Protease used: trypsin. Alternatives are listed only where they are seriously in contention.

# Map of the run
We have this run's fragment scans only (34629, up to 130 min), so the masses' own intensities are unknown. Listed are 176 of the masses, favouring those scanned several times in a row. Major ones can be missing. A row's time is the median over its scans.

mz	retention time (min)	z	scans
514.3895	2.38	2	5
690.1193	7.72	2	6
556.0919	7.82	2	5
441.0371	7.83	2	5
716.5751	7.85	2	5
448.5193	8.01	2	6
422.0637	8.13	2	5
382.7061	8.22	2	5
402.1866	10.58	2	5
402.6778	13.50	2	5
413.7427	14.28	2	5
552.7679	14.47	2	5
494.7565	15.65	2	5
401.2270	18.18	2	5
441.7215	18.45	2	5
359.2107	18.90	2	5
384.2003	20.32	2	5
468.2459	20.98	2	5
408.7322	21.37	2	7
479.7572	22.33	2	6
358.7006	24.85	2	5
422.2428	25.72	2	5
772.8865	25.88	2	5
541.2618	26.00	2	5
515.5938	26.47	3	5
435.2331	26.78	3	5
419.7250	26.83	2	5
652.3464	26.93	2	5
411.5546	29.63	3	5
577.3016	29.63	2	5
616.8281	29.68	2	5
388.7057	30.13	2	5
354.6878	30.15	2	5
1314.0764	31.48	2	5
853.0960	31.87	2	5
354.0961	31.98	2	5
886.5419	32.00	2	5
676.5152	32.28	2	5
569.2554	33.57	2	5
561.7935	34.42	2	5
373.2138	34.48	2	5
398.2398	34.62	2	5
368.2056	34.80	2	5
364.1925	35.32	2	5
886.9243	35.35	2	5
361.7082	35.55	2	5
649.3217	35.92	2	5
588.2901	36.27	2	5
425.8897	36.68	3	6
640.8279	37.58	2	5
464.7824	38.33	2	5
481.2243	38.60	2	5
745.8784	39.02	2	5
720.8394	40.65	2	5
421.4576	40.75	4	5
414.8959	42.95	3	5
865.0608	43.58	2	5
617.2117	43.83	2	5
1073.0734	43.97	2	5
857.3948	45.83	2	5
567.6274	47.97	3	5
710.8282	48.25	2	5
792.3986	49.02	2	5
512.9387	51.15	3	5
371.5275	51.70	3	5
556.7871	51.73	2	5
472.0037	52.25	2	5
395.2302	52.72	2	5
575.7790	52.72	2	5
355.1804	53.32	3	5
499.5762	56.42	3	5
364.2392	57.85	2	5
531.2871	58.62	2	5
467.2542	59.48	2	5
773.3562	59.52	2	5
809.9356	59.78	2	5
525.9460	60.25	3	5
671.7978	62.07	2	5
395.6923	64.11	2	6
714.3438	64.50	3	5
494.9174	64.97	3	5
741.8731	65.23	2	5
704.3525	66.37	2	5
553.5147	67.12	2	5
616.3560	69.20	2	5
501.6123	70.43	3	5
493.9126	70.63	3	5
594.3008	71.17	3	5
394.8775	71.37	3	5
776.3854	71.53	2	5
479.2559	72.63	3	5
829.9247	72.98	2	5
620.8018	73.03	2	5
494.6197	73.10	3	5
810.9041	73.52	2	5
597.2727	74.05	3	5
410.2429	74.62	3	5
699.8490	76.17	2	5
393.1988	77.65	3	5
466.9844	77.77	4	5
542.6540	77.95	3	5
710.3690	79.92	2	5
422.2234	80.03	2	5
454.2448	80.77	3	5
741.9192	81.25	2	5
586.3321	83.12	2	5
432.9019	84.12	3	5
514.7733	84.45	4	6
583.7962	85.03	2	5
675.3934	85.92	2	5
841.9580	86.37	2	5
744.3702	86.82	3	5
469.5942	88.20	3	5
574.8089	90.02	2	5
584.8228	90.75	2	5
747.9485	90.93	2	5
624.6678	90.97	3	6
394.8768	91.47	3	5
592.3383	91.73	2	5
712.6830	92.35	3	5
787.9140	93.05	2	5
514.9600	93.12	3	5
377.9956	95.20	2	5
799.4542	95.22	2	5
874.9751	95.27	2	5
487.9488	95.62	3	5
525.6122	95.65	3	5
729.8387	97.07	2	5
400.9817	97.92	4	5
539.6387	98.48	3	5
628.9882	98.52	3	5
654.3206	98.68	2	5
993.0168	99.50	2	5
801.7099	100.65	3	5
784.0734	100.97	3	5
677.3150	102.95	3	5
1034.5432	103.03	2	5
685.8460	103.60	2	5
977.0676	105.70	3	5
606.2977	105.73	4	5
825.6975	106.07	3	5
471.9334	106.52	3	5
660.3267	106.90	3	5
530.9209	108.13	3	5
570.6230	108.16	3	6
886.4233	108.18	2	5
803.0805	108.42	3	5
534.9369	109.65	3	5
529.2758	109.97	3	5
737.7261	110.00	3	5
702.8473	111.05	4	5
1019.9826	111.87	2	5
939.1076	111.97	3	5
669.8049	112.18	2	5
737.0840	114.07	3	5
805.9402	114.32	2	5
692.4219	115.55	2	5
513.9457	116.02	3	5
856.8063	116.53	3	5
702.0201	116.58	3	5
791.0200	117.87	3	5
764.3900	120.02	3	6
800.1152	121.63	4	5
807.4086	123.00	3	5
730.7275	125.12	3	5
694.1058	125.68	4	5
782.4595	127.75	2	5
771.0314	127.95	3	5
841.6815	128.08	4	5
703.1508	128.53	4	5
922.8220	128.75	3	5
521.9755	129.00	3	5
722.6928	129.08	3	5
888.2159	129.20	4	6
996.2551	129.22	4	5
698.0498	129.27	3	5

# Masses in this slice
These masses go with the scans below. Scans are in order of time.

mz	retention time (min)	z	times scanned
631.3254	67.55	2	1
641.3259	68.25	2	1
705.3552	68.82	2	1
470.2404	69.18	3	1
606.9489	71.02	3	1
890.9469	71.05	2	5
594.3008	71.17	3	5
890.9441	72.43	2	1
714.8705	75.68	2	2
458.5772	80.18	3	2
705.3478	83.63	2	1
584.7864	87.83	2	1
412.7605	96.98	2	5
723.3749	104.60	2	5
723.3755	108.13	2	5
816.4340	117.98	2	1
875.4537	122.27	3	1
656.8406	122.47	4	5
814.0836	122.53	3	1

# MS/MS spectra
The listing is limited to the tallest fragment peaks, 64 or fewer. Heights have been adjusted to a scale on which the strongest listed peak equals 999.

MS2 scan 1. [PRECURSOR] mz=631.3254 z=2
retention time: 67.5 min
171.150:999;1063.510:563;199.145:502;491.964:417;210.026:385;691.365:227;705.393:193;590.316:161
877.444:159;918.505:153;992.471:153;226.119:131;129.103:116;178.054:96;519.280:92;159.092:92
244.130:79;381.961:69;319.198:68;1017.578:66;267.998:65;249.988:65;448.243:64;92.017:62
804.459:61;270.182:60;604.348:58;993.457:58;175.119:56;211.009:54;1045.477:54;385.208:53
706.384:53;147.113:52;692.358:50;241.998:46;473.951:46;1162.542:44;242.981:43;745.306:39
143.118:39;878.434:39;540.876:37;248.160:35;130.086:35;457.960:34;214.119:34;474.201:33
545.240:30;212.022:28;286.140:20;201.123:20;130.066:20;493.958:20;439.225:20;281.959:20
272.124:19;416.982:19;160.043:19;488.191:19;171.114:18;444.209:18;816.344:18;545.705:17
Peak annotations:
147.113 y1 +K
248.160 y2 +T
319.198 y3 +A
448.243 y4 +E
519.280 y5 +A
590.316 y6 +A
691.365 y7 +T
877.444 y8 +W
439.225 y8(2+)
992.471 y9 +D
1063.510 y10 +A
199.145 b2 +VV
270.182 b3 +A
385.208 b4 +D
129.103 y1-18
130.086 y1-17
171.150 a2
143.118 internal-VA-28
171.114 internal-VA
226.119 internal-TAA-18
244.130 internal-TAA
272.124 internal-AAE
286.140 internal-VAD
474.201 internal-ADWT
159.092 imm. W
Leading candidate: VVADWTAAEATK (very strong, 99%)

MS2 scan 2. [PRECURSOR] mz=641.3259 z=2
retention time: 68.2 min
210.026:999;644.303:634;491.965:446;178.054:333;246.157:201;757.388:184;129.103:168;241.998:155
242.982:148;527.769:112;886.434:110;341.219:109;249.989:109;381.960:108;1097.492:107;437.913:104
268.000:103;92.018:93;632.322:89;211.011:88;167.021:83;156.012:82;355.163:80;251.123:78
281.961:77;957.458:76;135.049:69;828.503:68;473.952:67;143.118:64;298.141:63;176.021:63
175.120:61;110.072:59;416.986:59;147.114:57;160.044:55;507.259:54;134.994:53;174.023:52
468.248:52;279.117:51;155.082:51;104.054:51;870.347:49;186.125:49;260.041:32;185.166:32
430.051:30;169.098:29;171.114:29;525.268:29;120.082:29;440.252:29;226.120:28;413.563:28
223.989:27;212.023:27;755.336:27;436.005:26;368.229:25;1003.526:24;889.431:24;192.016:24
Peak annotations:
175.120 y1 +R
246.157 y2 +A
644.303 y6
757.388 y7 +I
886.434 y8 +E
957.458 y9 +A
527.769 y10(2+) +P
171.114 b2 +GL
525.268 b6
507.259 b6-18
143.118 a2
632.322 prec-18(2+)
226.120 internal-GPA
298.141 internal-PAE
355.163 internal-GPAE
Leading candidate: GLGPAEIPEGDAR (very strong, 99%)

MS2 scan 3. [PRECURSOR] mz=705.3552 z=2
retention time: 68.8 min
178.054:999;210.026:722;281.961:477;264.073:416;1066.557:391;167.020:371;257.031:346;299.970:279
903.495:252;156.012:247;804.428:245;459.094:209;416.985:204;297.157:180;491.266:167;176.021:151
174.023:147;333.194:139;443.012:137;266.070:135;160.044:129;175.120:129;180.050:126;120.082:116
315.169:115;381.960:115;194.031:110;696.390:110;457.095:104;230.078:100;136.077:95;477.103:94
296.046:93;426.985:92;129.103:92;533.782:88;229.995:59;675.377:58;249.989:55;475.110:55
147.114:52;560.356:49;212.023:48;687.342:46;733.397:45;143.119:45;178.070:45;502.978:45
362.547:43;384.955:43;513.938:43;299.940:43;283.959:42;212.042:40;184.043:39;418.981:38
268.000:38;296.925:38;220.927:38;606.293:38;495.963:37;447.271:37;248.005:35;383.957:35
Peak annotations:
175.120 y1 +R
447.271 y4 +SGK
560.356 y5 +I
675.377 y6 +D
804.428 y7 +E
903.495 y8 +V
1066.557 y9 +Y
533.782 y9(2+)
230.078 b3 +GDG
136.077 imm. Y
Leading candidate: GDGIYVEDISGKR via the M+1 peak (strong, 90%)

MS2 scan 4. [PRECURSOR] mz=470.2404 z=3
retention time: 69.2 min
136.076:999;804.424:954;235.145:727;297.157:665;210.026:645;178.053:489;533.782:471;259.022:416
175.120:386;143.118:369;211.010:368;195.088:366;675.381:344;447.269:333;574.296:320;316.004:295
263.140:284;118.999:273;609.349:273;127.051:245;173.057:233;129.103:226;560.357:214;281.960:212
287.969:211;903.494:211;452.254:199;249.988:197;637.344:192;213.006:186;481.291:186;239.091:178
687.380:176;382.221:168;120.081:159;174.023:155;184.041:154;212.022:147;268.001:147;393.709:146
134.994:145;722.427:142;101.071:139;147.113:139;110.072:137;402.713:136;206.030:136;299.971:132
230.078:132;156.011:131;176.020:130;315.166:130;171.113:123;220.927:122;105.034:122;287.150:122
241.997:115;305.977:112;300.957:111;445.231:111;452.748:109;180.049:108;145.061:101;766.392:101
Peak annotations:
175.120 y1 +R
447.269 y4 +SGK
560.357 y5 +I
675.381 y6 +D
804.424 y7 +E
402.713 y7(2+)
903.494 y8 +V
452.254 y8(2+)
533.782 y9(2+) +Y
173.057 b2 +GD
230.078 b3 +G
393.709 y7-18(2+)
145.061 a2
136.076 imm. Y
Leading candidate: GDGIYVEDISGKR (very strong, 99%)

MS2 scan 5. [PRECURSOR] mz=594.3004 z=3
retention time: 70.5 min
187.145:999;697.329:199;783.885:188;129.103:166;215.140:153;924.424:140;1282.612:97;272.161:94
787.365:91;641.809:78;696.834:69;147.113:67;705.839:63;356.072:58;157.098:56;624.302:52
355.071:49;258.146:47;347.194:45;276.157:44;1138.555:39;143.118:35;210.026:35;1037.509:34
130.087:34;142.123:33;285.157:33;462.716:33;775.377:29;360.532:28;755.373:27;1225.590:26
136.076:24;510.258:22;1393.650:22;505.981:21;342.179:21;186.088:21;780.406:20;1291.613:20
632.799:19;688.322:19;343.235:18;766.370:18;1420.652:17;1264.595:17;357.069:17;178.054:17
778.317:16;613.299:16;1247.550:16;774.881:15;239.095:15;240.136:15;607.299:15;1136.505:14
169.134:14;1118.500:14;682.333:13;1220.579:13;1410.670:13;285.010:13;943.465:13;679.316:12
Peak annotations:
147.113 y1 +K
276.157 y2 +E
347.194 y3 +A
510.258 y4 +Y
624.302 y5 +N
787.365 y6 +Y
924.424 y7 +H
462.716 y7(2+)
1037.509 y8 +I
1138.555 y9 +T
1225.590 y10 +S
613.299 y10(2+)
1282.612 y11 +G
641.809 y11(2+)
1410.670 y12 +Q
705.839 y12(2+)
755.373 y13(2+) +V
783.885 y14(2+) +G
215.140 b2 +TI
272.161 b3 +G
129.103 y1-18
130.087 y1-17
258.146 y2-18
1264.595 y11-18
632.799 y11-18(2+)
1393.650 y12-17
696.834 y12-18(2+)
697.329 y12-17(2+)
774.881 y14-18(2+)
775.377 y14-17(2+)
187.145 a2
157.098 internal-GV
186.088 internal-QG
285.157 internal-GVQ
342.179 internal-GVQG
136.076 imm. Y
Leading candidate: TIGVQGSTIHYNYAEK (very strong, 99%)

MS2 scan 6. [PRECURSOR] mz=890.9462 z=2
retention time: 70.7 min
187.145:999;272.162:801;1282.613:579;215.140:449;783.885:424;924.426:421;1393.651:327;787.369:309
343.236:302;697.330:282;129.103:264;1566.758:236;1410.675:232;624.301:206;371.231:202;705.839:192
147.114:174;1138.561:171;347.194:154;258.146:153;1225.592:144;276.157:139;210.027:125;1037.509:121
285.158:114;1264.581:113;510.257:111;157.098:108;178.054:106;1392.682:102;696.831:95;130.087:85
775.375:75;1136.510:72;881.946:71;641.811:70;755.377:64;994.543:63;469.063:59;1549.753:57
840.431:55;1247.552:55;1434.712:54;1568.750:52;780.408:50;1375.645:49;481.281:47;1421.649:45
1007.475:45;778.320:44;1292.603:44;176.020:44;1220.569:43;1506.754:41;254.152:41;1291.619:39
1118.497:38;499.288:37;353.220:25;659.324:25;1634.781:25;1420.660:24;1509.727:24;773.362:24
Same neutral mass as scan 5, in a different charge state and at about the same time. Recurring here: that scan's y9, y10, y11, y11(2+), y12, y12(2+), y13(2+) and y14(2+).
Peak annotations:
147.114 y1 +K
276.157 y2 +E
347.194 y3 +A
510.257 y4 +Y
624.301 y5 +N
787.369 y6 +Y
924.426 y7 +H
1037.509 y8 +I
1138.561 y9 +T
1225.592 y10 +S
1282.613 y11 +G
641.811 y11(2+)
1410.675 y12 +Q
705.839 y12(2+)
1509.727 y13 +V
755.377 y13(2+)
1566.758 y14 +G
783.885 y14(2+)
840.431 y15(2+) +I
215.140 b2 +TI
272.162 b3 +G
371.231 b4 +V
499.288 b5 +Q
994.543 b10
1434.712 b13 +YNY
1634.781 b15 +AE
129.103 y1-18
130.087 y1-17
258.146 y2-18
1393.651 y12-17
696.831 y12-18(2+)
697.330 y12-17(2+)
775.375 y14-17(2+)
254.152 b3-18
353.220 b4-18
481.281 b5-18
187.145 a2
343.236 a4
881.946 prec-18(2+)
157.098 internal-GV
285.158 internal-GVQ
Leading candidate: TIGVQGSTIHYNYAEK (very strong, 99%)

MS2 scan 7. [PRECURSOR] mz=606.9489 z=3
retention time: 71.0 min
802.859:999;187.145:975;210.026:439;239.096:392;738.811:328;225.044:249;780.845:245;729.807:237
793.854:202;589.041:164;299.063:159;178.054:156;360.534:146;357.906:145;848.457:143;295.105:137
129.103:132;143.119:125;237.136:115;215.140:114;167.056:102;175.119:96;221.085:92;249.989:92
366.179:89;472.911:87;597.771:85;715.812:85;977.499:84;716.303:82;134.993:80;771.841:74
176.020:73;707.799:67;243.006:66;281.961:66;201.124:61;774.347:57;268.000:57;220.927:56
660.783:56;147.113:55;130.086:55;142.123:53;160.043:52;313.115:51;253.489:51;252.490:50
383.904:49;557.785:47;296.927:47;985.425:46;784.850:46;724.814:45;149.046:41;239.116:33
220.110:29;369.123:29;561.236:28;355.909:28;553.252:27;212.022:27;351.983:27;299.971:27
Peak annotations:
147.113 y1 +K
660.783 y11(2+)
724.814 y12(2+) +Q
774.347 y13(2+) +V
802.859 y14(2+) +G
215.140 b2 +TI
129.103 y1-18
130.086 y1-17
715.812 y12-18(2+)
716.303 y12-17(2+)
793.854 y14-18(2+)
187.145 a2
Leading candidate: TIGVQGSTIHYNYAEK, carrying a calcium ion in place of two protons (+37.947 Da) at an undetermined site (weak, 40%)

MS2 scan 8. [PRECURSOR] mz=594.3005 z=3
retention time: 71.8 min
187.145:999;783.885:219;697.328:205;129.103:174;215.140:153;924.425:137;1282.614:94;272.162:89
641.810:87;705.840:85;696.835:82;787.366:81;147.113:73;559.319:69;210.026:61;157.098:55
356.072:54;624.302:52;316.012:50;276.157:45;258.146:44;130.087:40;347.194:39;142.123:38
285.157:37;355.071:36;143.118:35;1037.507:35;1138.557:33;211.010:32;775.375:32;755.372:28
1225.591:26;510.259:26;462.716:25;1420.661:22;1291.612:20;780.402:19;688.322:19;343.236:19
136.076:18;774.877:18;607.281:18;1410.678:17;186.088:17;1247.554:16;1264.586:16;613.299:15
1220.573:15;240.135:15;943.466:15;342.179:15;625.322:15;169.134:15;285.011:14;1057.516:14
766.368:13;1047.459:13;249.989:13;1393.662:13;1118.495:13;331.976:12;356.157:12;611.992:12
Same precursor as scan 5. Shared peaks include that scan's y10, y10(2+), y11, y11(2+), y12, y12(2+), y13(2+) and y14(2+).
Peak annotations:
147.113 y1 +K
276.157 y2 +E
347.194 y3 +A
510.259 y4 +Y
624.302 y5 +N
787.366 y6 +Y
924.425 y7 +H
462.716 y7(2+)
1037.507 y8 +I
1138.557 y9 +T
1225.591 y10 +S
613.299 y10(2+)
1282.614 y11 +G
641.810 y11(2+)
1410.678 y12 +Q
705.840 y12(2+)
755.372 y13(2+) +V
783.885 y14(2+) +G
215.140 b2 +TI
272.162 b3 +G
129.103 y1-18
130.087 y1-17
258.146 y2-18
607.281 y5-17
696.835 y12-18(2+)
697.328 y12-17(2+)
774.877 y14-18(2+)
775.375 y14-17(2+)
187.145 a2
157.098 internal-GV
186.088 internal-QG
285.157 internal-GVQ
342.179 internal-GVQG
136.076 imm. Y
Leading candidate: TIGVQGSTIHYNYAEK (very strong, 99%)

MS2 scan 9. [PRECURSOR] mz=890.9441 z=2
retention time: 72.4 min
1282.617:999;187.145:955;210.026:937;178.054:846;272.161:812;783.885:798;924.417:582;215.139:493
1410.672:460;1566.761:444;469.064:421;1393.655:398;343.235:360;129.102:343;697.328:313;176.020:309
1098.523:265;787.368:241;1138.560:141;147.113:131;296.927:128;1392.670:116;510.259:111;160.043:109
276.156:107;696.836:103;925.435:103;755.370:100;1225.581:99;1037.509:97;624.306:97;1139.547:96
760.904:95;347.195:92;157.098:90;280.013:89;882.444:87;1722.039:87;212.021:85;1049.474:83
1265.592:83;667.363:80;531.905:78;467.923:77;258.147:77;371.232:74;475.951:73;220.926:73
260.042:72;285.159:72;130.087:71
Same precursor as scan 6, but 2 min later. Shared peaks include scan 6's y8, y9, y10, y11, y12, y13(2+), y14 and y14(2+).
Peak annotations:
147.113 y1 +K
276.156 y2 +E
347.195 y3 +A
510.259 y4 +Y
624.306 y5 +N
787.368 y6 +Y
924.417 y7 +H
1037.509 y8 +I
1138.560 y9 +T
1225.581 y10 +S
1282.617 y11 +G
1410.672 y12 +Q
755.370 y13(2+) +V
1566.761 y14 +G
783.885 y14(2+)
215.139 b2 +TI
272.161 b3 +G
371.232 b4 +V
129.102 y1-18
130.087 y1-17
258.147 y2-18
1265.592 y11-17
1392.670 y12-18
1393.655 y12-17
696.836 y12-18(2+)
697.328 y12-17(2+)
187.145 a2
343.235 a4
882.444 prec-17(2+)
157.098 internal-GV
285.159 internal-GVQ
Leading candidate: TIGVQGSTIHYNYAEK (very strong, 99%)

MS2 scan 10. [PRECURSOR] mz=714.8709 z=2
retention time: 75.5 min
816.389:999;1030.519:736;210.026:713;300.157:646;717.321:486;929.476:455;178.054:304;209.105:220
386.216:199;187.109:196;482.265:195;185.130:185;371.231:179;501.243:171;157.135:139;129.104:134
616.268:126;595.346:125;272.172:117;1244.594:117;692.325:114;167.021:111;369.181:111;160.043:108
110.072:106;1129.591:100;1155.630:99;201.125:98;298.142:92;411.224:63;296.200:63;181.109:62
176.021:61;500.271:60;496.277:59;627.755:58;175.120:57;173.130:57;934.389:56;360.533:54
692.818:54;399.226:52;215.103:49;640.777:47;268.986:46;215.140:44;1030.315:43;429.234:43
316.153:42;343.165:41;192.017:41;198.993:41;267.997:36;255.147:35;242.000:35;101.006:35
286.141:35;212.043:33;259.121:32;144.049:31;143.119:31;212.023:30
Peak annotations:
175.120 y1 +R
272.172 y2 +P
386.216 y3 +N
501.243 y4 +D
616.268 y5 +D
717.321 y6 +T
816.389 y7 +V
929.476 y8 +I
1030.519 y9 +T
1129.591 y10 +V
185.130 b2 +LA
300.157 b3 +D
399.226 b4 +V
500.271 b5 +T
255.147 y2-17
482.265 b5-18
595.346 b6-18
157.135 a2
371.231 a4
173.130 internal-VT-28
187.109 internal-DV-28
201.125 internal-VT
215.103 internal-DV
215.140 internal-TI
286.141 internal-ADV
298.142 internal-DVT-18
316.153 internal-DVT
429.234 internal-DVTI
Leading candidate: LADVTIVTDDNPR (very strong, 99%)

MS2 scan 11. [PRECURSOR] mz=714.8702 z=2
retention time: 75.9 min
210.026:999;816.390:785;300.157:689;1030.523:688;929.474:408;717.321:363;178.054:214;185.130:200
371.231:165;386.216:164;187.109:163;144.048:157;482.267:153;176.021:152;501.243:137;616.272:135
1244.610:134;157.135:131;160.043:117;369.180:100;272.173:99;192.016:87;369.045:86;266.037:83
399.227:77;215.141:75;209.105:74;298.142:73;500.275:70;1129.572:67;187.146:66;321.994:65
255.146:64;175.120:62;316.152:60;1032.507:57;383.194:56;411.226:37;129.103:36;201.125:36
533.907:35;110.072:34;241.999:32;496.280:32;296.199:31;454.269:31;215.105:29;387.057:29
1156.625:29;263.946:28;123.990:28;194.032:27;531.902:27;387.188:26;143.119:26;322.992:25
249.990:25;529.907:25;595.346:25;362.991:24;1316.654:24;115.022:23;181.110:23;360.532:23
The same precursor as scan 10 and at about the same time. Recurring here: that scan's y2, y3, y4, y5, y6, y7, y8 and y9.
Peak annotations:
175.120 y1 +R
272.173 y2 +P
386.216 y3 +N
501.243 y4 +D
616.272 y5 +D
717.321 y6 +T
816.390 y7 +V
929.474 y8 +I
1030.523 y9 +T
1244.610 y11 +DV
185.130 b2 +LA
300.157 b3 +D
399.227 b4 +V
500.275 b5 +T
255.146 y2-17
482.267 b5-18
595.346 b6-18
157.135 a2
371.231 a4
187.109 internal-DV-28
187.146 internal-TI-28
201.125 internal-VT
215.105 internal-DV
215.141 internal-TI
298.142 internal-DVT-18
316.152 internal-DVT
387.188 internal-ADVT
Leading candidate: LADVTIVTDDNPR (very strong, 99%)

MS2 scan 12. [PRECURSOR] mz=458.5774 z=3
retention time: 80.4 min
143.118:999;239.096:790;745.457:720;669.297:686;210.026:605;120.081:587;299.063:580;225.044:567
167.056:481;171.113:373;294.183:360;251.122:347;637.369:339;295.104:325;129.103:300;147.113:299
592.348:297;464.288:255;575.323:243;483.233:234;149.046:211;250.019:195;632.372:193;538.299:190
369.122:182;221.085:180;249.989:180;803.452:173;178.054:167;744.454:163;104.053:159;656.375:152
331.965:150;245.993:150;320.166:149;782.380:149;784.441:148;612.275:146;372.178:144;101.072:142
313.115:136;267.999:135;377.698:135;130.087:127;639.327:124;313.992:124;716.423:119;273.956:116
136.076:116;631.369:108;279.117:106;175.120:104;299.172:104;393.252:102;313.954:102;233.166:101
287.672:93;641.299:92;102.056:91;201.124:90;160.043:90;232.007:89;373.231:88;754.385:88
Peak annotations:
147.113 y1 +K
294.183 y2 +F
393.252 y3 +V
464.288 y4 +A
592.348 y5 +Q
483.233 b5
612.275 b6 +E
669.297 b7 +G
782.380 b8 +L
129.103 y1-18
130.087 y1-17
575.323 y5-17
641.299 a7
754.385 a8
299.172 internal-GLQ
101.072 imm. Q
102.056 imm. E
120.081 imm. F
Leading candidate: GGRPDEGLQAVFK (very strong, 99%)

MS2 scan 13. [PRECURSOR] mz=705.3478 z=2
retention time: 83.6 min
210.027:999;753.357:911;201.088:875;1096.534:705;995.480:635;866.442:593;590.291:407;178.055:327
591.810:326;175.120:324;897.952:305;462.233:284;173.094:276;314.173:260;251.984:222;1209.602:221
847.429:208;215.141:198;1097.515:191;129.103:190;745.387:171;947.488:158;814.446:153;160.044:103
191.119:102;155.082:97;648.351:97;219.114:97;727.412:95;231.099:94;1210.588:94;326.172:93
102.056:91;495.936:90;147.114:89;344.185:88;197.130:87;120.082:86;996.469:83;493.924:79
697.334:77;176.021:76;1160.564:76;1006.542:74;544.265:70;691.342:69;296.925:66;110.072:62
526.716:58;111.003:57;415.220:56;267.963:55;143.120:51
Peak annotations:
175.120 y1 +R
462.233 y4 +ATD
590.291 y5 +Q
753.357 y6 +Y
866.442 y7 +L
995.480 y8 +E
1096.534 y9 +T
201.088 b2 +AE
314.173 b3 +L
415.220 b4 +T
544.265 b5 +E
173.094 a2
197.130 internal-LT-18
215.141 internal-LT
231.099 internal-TE
326.172 internal-ELT-18
344.185 internal-ELT
102.056 imm. E
Leading candidate: AELTELYQATDR (very strong, 99%)

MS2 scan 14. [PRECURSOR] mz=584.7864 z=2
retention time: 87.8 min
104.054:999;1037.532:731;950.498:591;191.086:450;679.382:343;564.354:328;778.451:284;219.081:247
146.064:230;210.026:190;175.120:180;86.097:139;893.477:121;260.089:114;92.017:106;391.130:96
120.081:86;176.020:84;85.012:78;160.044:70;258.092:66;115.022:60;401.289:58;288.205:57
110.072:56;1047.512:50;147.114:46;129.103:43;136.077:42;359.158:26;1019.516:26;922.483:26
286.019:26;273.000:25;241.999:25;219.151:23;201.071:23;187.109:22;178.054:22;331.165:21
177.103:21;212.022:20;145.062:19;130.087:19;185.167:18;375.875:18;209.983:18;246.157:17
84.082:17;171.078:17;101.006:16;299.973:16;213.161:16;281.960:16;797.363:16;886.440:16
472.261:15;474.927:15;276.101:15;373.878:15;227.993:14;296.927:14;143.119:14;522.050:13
Peak annotations:
175.120 y1 +R
288.205 y2 +L
401.289 y3 +L
564.354 y4 +Y
679.382 y5 +D
778.451 y6 +V
893.477 y7 +D
950.498 y8 +G
1037.532 y9 +S
219.081 b2 +MS
276.101 b3 +G
391.130 b4 +D
1019.516 y9-18
201.071 b2-18
258.092 b3-18
191.086 a2
145.062 internal-SG
260.089 internal-SGD
359.158 internal-SGDV
86.097 imm. L/I
104.054 imm. M
136.077 imm. Y
Leading candidate: MSGDVDYLLR (very strong, 99%)

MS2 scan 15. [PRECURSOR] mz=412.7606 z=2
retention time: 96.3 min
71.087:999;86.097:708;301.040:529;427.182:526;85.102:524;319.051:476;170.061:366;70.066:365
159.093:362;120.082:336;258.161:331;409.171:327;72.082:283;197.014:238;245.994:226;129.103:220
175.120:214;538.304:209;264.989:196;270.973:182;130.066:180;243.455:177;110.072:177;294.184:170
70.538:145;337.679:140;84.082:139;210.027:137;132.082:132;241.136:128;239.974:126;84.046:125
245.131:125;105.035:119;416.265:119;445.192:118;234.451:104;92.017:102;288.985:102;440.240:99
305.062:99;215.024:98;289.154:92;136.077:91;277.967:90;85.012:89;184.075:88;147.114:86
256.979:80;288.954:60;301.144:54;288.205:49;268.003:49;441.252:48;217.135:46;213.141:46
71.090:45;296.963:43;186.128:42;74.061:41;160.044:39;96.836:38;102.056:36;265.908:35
Peak annotations: no ion series assigned
Leading candidate: unknown

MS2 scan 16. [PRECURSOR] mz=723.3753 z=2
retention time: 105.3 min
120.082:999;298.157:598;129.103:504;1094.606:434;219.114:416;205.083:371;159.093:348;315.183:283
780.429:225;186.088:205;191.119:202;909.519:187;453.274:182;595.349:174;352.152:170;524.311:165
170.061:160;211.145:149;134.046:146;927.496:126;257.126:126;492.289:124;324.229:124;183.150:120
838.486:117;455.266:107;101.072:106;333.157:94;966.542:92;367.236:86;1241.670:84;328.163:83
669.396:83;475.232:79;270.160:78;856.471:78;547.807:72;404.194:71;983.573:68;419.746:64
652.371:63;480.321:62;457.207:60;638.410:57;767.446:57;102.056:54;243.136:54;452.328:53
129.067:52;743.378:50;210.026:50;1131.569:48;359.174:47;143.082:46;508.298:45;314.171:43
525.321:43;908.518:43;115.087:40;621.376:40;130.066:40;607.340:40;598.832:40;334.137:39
Peak annotations:
134.046 y1 +D
205.083 y2 +A
352.152 y3 +F
1131.569 y11
315.183 b2 +WK
525.321 b4 +PI
638.410 b5 +I
767.446 b6 +E
838.486 b7 +A
419.746 b7(2+)
909.519 b8 +A
455.266 b8(2+)
966.542 b9 +G
1094.606 b10 +Q
547.807 b10(2+)
1241.670 b11 +F
334.137 y3-18
298.157 b2-17
508.298 b4-17
621.376 b5-17
115.087 internal-AA-28
129.067 internal-AG
143.082 internal-AA
183.150 internal-PI-28
186.088 internal-GQ
191.119 internal-FA-28
211.145 internal-PI
219.114 internal-FA
243.136 internal-IE
257.126 internal-AGQ
314.171 internal-IEA
324.229 internal-PII
328.163 internal-AAGQ
333.157 internal-GQF
404.194 internal-AGQF
452.328 internal-KPII
453.274 internal-PIIE
524.311 internal-PIIEA
595.349 internal-PIIEAA
101.072 imm. Q
102.056 imm. E
120.082 imm. F
159.093 imm. W
Leading candidate: WKPIIEAAGQFAD (very strong, 99%)

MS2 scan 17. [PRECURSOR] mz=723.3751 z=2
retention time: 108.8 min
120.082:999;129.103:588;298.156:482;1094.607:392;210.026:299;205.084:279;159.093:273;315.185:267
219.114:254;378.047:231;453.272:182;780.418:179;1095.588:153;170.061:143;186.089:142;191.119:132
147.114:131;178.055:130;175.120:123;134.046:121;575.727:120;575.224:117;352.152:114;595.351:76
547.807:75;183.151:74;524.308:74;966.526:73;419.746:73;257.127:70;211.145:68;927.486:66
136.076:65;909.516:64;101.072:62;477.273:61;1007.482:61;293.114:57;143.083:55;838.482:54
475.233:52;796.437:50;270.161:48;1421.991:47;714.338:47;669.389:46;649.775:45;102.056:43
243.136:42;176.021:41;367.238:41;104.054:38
The same precursor as scan 16, but 4 min later. The peaks in common include that scan's b7, b7(2+), b8, b10, b10(2+), y1, y2 and y3.
Peak annotations:
134.046 y1 +D
205.084 y2 +A
352.152 y3 +F
315.185 b2 +WK
838.482 b7
419.746 b7(2+)
909.516 b8 +A
1094.607 b10 +GQ
547.807 b10(2+)
298.156 b2-17
143.083 internal-AA
183.151 internal-PI-28
186.089 internal-GQ
191.119 internal-FA-28
211.145 internal-PI
219.114 internal-FA
243.136 internal-IE
257.127 internal-AGQ
453.272 internal-PIIE
524.308 internal-PIIEA
595.351 internal-PIIEAA
101.072 imm. Q
102.056 imm. E
120.082 imm. F
159.093 imm. W
Leading candidate: WKPIIEAAGQFAD (very strong, 99%)

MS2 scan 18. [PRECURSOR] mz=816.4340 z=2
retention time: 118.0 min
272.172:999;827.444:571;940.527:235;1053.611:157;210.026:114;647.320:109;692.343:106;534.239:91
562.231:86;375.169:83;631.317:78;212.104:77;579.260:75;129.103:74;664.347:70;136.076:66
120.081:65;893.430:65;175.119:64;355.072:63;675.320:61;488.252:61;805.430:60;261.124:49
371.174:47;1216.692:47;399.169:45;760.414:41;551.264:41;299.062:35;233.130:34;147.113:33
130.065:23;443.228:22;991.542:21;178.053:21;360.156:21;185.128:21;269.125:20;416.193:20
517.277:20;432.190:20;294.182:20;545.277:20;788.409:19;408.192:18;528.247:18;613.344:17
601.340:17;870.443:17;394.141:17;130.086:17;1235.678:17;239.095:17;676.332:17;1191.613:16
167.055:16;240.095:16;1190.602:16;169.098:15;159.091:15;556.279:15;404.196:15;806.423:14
Peak annotations:
175.119 y1 +R
272.172 y2 +P
631.317 y5 +PFD
827.444 y7 +PV
940.527 y8 +I
1053.611 y9 +I
1216.692 y10 +Y
416.193 b4
579.260 b5 +Y
692.343 b6 +I
805.430 b7 +I
399.169 b4-17
562.231 b5-17
675.320 b6-17
788.409 b7-17
551.264 a5
664.347 a6
212.104 internal-PN
269.125 internal-GPN
294.182 internal-PVP
360.156 internal-PFD
375.169 internal-PNY
432.190 internal-GPNY
488.252 internal-PNYI
556.279 internal-PVPFD
601.340 internal-PNYII
120.081 imm. F
136.076 imm. Y
Leading candidate: FGPNYIIPVPFDPR (very strong, 99%)

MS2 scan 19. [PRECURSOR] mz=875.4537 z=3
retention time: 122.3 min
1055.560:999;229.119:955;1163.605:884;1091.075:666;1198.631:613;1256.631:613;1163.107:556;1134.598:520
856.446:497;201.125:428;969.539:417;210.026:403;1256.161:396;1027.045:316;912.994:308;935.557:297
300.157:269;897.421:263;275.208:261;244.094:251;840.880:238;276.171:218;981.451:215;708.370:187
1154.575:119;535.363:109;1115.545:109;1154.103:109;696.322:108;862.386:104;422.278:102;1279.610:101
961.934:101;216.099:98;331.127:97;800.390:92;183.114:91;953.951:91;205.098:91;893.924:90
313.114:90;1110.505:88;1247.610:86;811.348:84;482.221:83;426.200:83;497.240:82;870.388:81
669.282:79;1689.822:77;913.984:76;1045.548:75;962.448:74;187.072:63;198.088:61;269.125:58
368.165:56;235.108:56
Peak annotations:
275.208 y2 +KK
422.278 y3 +F
535.363 y4 +L
935.557 y8
856.446 y14(2+)
912.994 y15(2+) +I
969.539 y16(2+) +L
1027.045 y17(2+) +D
1055.560 y18(2+) +G
1091.075 y19(2+) +A
1134.598 y20(2+) +S
1163.107 y21(2+) +G
1198.631 y22(2+) +A
229.119 b2 +LD
300.157 b3 +A
800.390 b9
1689.822 b16
1154.103 y21-18(2+)
1154.575 y21-17(2+)
1247.610 y23-17(2+)
426.200 b5-18
497.240 b6-18
669.282 b8-18
201.125 a2
187.072 internal-DA
198.088 internal-AGS-18
216.099 internal-AGS
244.094 internal-DAG
276.171 internal-FK
331.127 internal-DAGS
1163.605 y21(2+) 13C
Leading candidate: LDAGSAGDLITC[+57.0215]RPFDASLELFKK (very strong, 99%)

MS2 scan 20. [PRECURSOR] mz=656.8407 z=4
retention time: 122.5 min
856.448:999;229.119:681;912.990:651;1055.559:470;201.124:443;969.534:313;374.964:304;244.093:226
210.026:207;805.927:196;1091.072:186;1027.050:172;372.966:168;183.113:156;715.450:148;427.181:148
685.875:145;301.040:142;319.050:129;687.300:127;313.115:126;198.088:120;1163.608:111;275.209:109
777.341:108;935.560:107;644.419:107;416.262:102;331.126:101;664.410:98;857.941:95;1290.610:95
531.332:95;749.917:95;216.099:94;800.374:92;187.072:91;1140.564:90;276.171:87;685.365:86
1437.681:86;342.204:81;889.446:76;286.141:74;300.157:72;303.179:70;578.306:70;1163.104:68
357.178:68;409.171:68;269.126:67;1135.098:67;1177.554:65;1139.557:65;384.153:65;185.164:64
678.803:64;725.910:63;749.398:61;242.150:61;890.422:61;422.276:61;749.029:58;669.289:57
The same neutral mass as scan 19, at another charge and at about the same time. Shared peaks include scan 19's y8, y14(2+), y15(2+), y16(2+), y17(2+), y18(2+), y19(2+) and y21(2+).
Peak annotations:
275.209 y2 +KK
422.276 y3 +F
664.410 y5 +EL
935.560 y8 +ASL
725.910 y12(2+)
805.927 y13(2+) +C[+57.0215]
856.448 y14(2+) +T
912.990 y15(2+) +I
969.534 y16(2+) +L
1027.050 y17(2+) +D
1055.559 y18(2+) +G
1091.072 y19(2+) +A
1163.104 y21(2+) +GS
229.119 b2 +LD
300.157 b3 +A
357.178 b4 +G
687.300 b8
800.374 b9 +L
669.289 b8-18
201.124 a2
187.072 internal-DA
198.088 internal-AGS-18
216.099 internal-AGS
244.093 internal-DAG
276.171 internal-FK
286.141 internal-GDL
331.126 internal-DAGS
342.204 internal-DLI
1163.608 y21(2+) 13C
Leading candidate: LDAGSAGDLITC[+57.0215]RPFDASLELFKK (very strong, 99%)

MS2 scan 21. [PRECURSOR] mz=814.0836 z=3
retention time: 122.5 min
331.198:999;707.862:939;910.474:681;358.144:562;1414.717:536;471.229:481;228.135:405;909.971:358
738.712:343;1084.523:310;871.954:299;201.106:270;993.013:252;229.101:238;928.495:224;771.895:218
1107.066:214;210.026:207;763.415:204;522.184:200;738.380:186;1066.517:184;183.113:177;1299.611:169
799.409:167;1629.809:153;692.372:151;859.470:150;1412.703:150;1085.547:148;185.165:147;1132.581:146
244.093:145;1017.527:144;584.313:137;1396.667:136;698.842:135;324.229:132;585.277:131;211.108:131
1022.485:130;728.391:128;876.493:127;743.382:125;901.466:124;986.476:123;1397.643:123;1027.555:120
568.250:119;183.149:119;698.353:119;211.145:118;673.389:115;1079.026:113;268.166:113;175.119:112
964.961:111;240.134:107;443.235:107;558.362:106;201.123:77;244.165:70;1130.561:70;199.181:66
Peak annotations:
331.198 y3 +PSK
558.362 y5 +KV
673.389 y6 +D
859.470 y7 +W
1132.581 y9 +SW
1414.717 y13
707.862 y13(2+)
743.382 y14(2+) +A
771.895 y15(2+) +G
1629.809 y16 +S
871.954 y17(2+) +I
928.495 y18(2+) +L
993.013 y19(2+) +E
1107.066 y21(2+) +PM
738.380 y21(3+)
228.135 b2 +LN
585.277 b5 +PME
698.353 b6 +L
211.108 b2-17
568.250 b5-17
183.113 internal-IS-18
201.106 internal-PM-28
201.123 internal-IS
229.101 internal-PM
358.144 internal-PME
471.229 internal-PMEL
584.313 internal-PMELI
738.712 y21(3+) 13C
Leading candidate: LNPMELISGAPGGASWWDKVPSK (very strong, 99%)

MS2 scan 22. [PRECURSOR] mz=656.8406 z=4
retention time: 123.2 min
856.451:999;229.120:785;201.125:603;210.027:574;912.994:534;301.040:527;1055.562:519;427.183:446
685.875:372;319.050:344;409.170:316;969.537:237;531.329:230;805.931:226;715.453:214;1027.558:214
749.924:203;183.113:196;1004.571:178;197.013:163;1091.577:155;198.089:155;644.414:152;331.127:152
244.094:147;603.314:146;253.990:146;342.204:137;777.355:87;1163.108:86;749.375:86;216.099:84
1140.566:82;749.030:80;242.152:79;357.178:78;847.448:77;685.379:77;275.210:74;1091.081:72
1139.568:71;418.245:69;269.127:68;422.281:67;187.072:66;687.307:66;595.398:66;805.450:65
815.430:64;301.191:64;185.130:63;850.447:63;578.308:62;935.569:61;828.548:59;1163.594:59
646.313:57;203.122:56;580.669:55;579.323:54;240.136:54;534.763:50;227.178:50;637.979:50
The same precursor as scan 20. Recurring here: scan 20's y8, y13(2+), y14(2+), y15(2+), y16(2+), y18(2+), y19(2+) and y21(2+).
Peak annotations:
275.210 y2 +KK
422.281 y3 +F
935.569 y8
805.931 y13(2+)
856.451 y14(2+) +T
912.994 y15(2+) +I
969.537 y16(2+) +L
1055.562 y18(2+) +GD
1091.081 y19(2+) +A
1163.108 y21(2+) +GS
229.120 b2 +LD
357.178 b4 +AG
847.448 y14-18(2+)
201.125 a2
198.089 internal-AGS-18
216.099 internal-AGS
244.094 internal-DAG
331.127 internal-DAGS
342.204 internal-DLI
1091.577 y19(2+) 13C
Leading candidate: LDAGSAGDLITC[+57.0215]RPFDASLELFKK (very strong, 99%)

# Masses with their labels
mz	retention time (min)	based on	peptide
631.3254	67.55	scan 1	VVADWTAAEATK
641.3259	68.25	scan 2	GLGPAEIPEGDAR
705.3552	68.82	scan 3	GDGIYVEDISGKR via the M+1 peak
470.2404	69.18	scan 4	GDGIYVEDISGKR
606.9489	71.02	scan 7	TIGVQGSTIHYNYAEK, carrying a calcium ion in place of two protons (+37.947 Da) at an undetermined site (only a guess)
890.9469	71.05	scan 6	TIGVQGSTIHYNYAEK
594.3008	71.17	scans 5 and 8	TIGVQGSTIHYNYAEK
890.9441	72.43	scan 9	TIGVQGSTIHYNYAEK
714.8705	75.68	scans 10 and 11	LADVTIVTDDNPR
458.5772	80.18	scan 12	GGRPDEGLQAVFK
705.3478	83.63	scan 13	AELTELYQATDR
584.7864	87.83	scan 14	MSGDVDYLLR
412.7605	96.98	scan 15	no label
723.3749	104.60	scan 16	WKPIIEAAGQFAD
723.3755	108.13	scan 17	WKPIIEAAGQFAD
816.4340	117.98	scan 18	FGPNYIIPVPFDPR
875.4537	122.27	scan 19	LDAGSAGDLITC[+57.0215]RPFDASLELFKK
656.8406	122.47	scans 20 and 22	LDAGSAGDLITC[+57.0215]RPFDASLELFKK
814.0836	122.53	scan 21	LNPMELISGAPGGASWWDKVPSK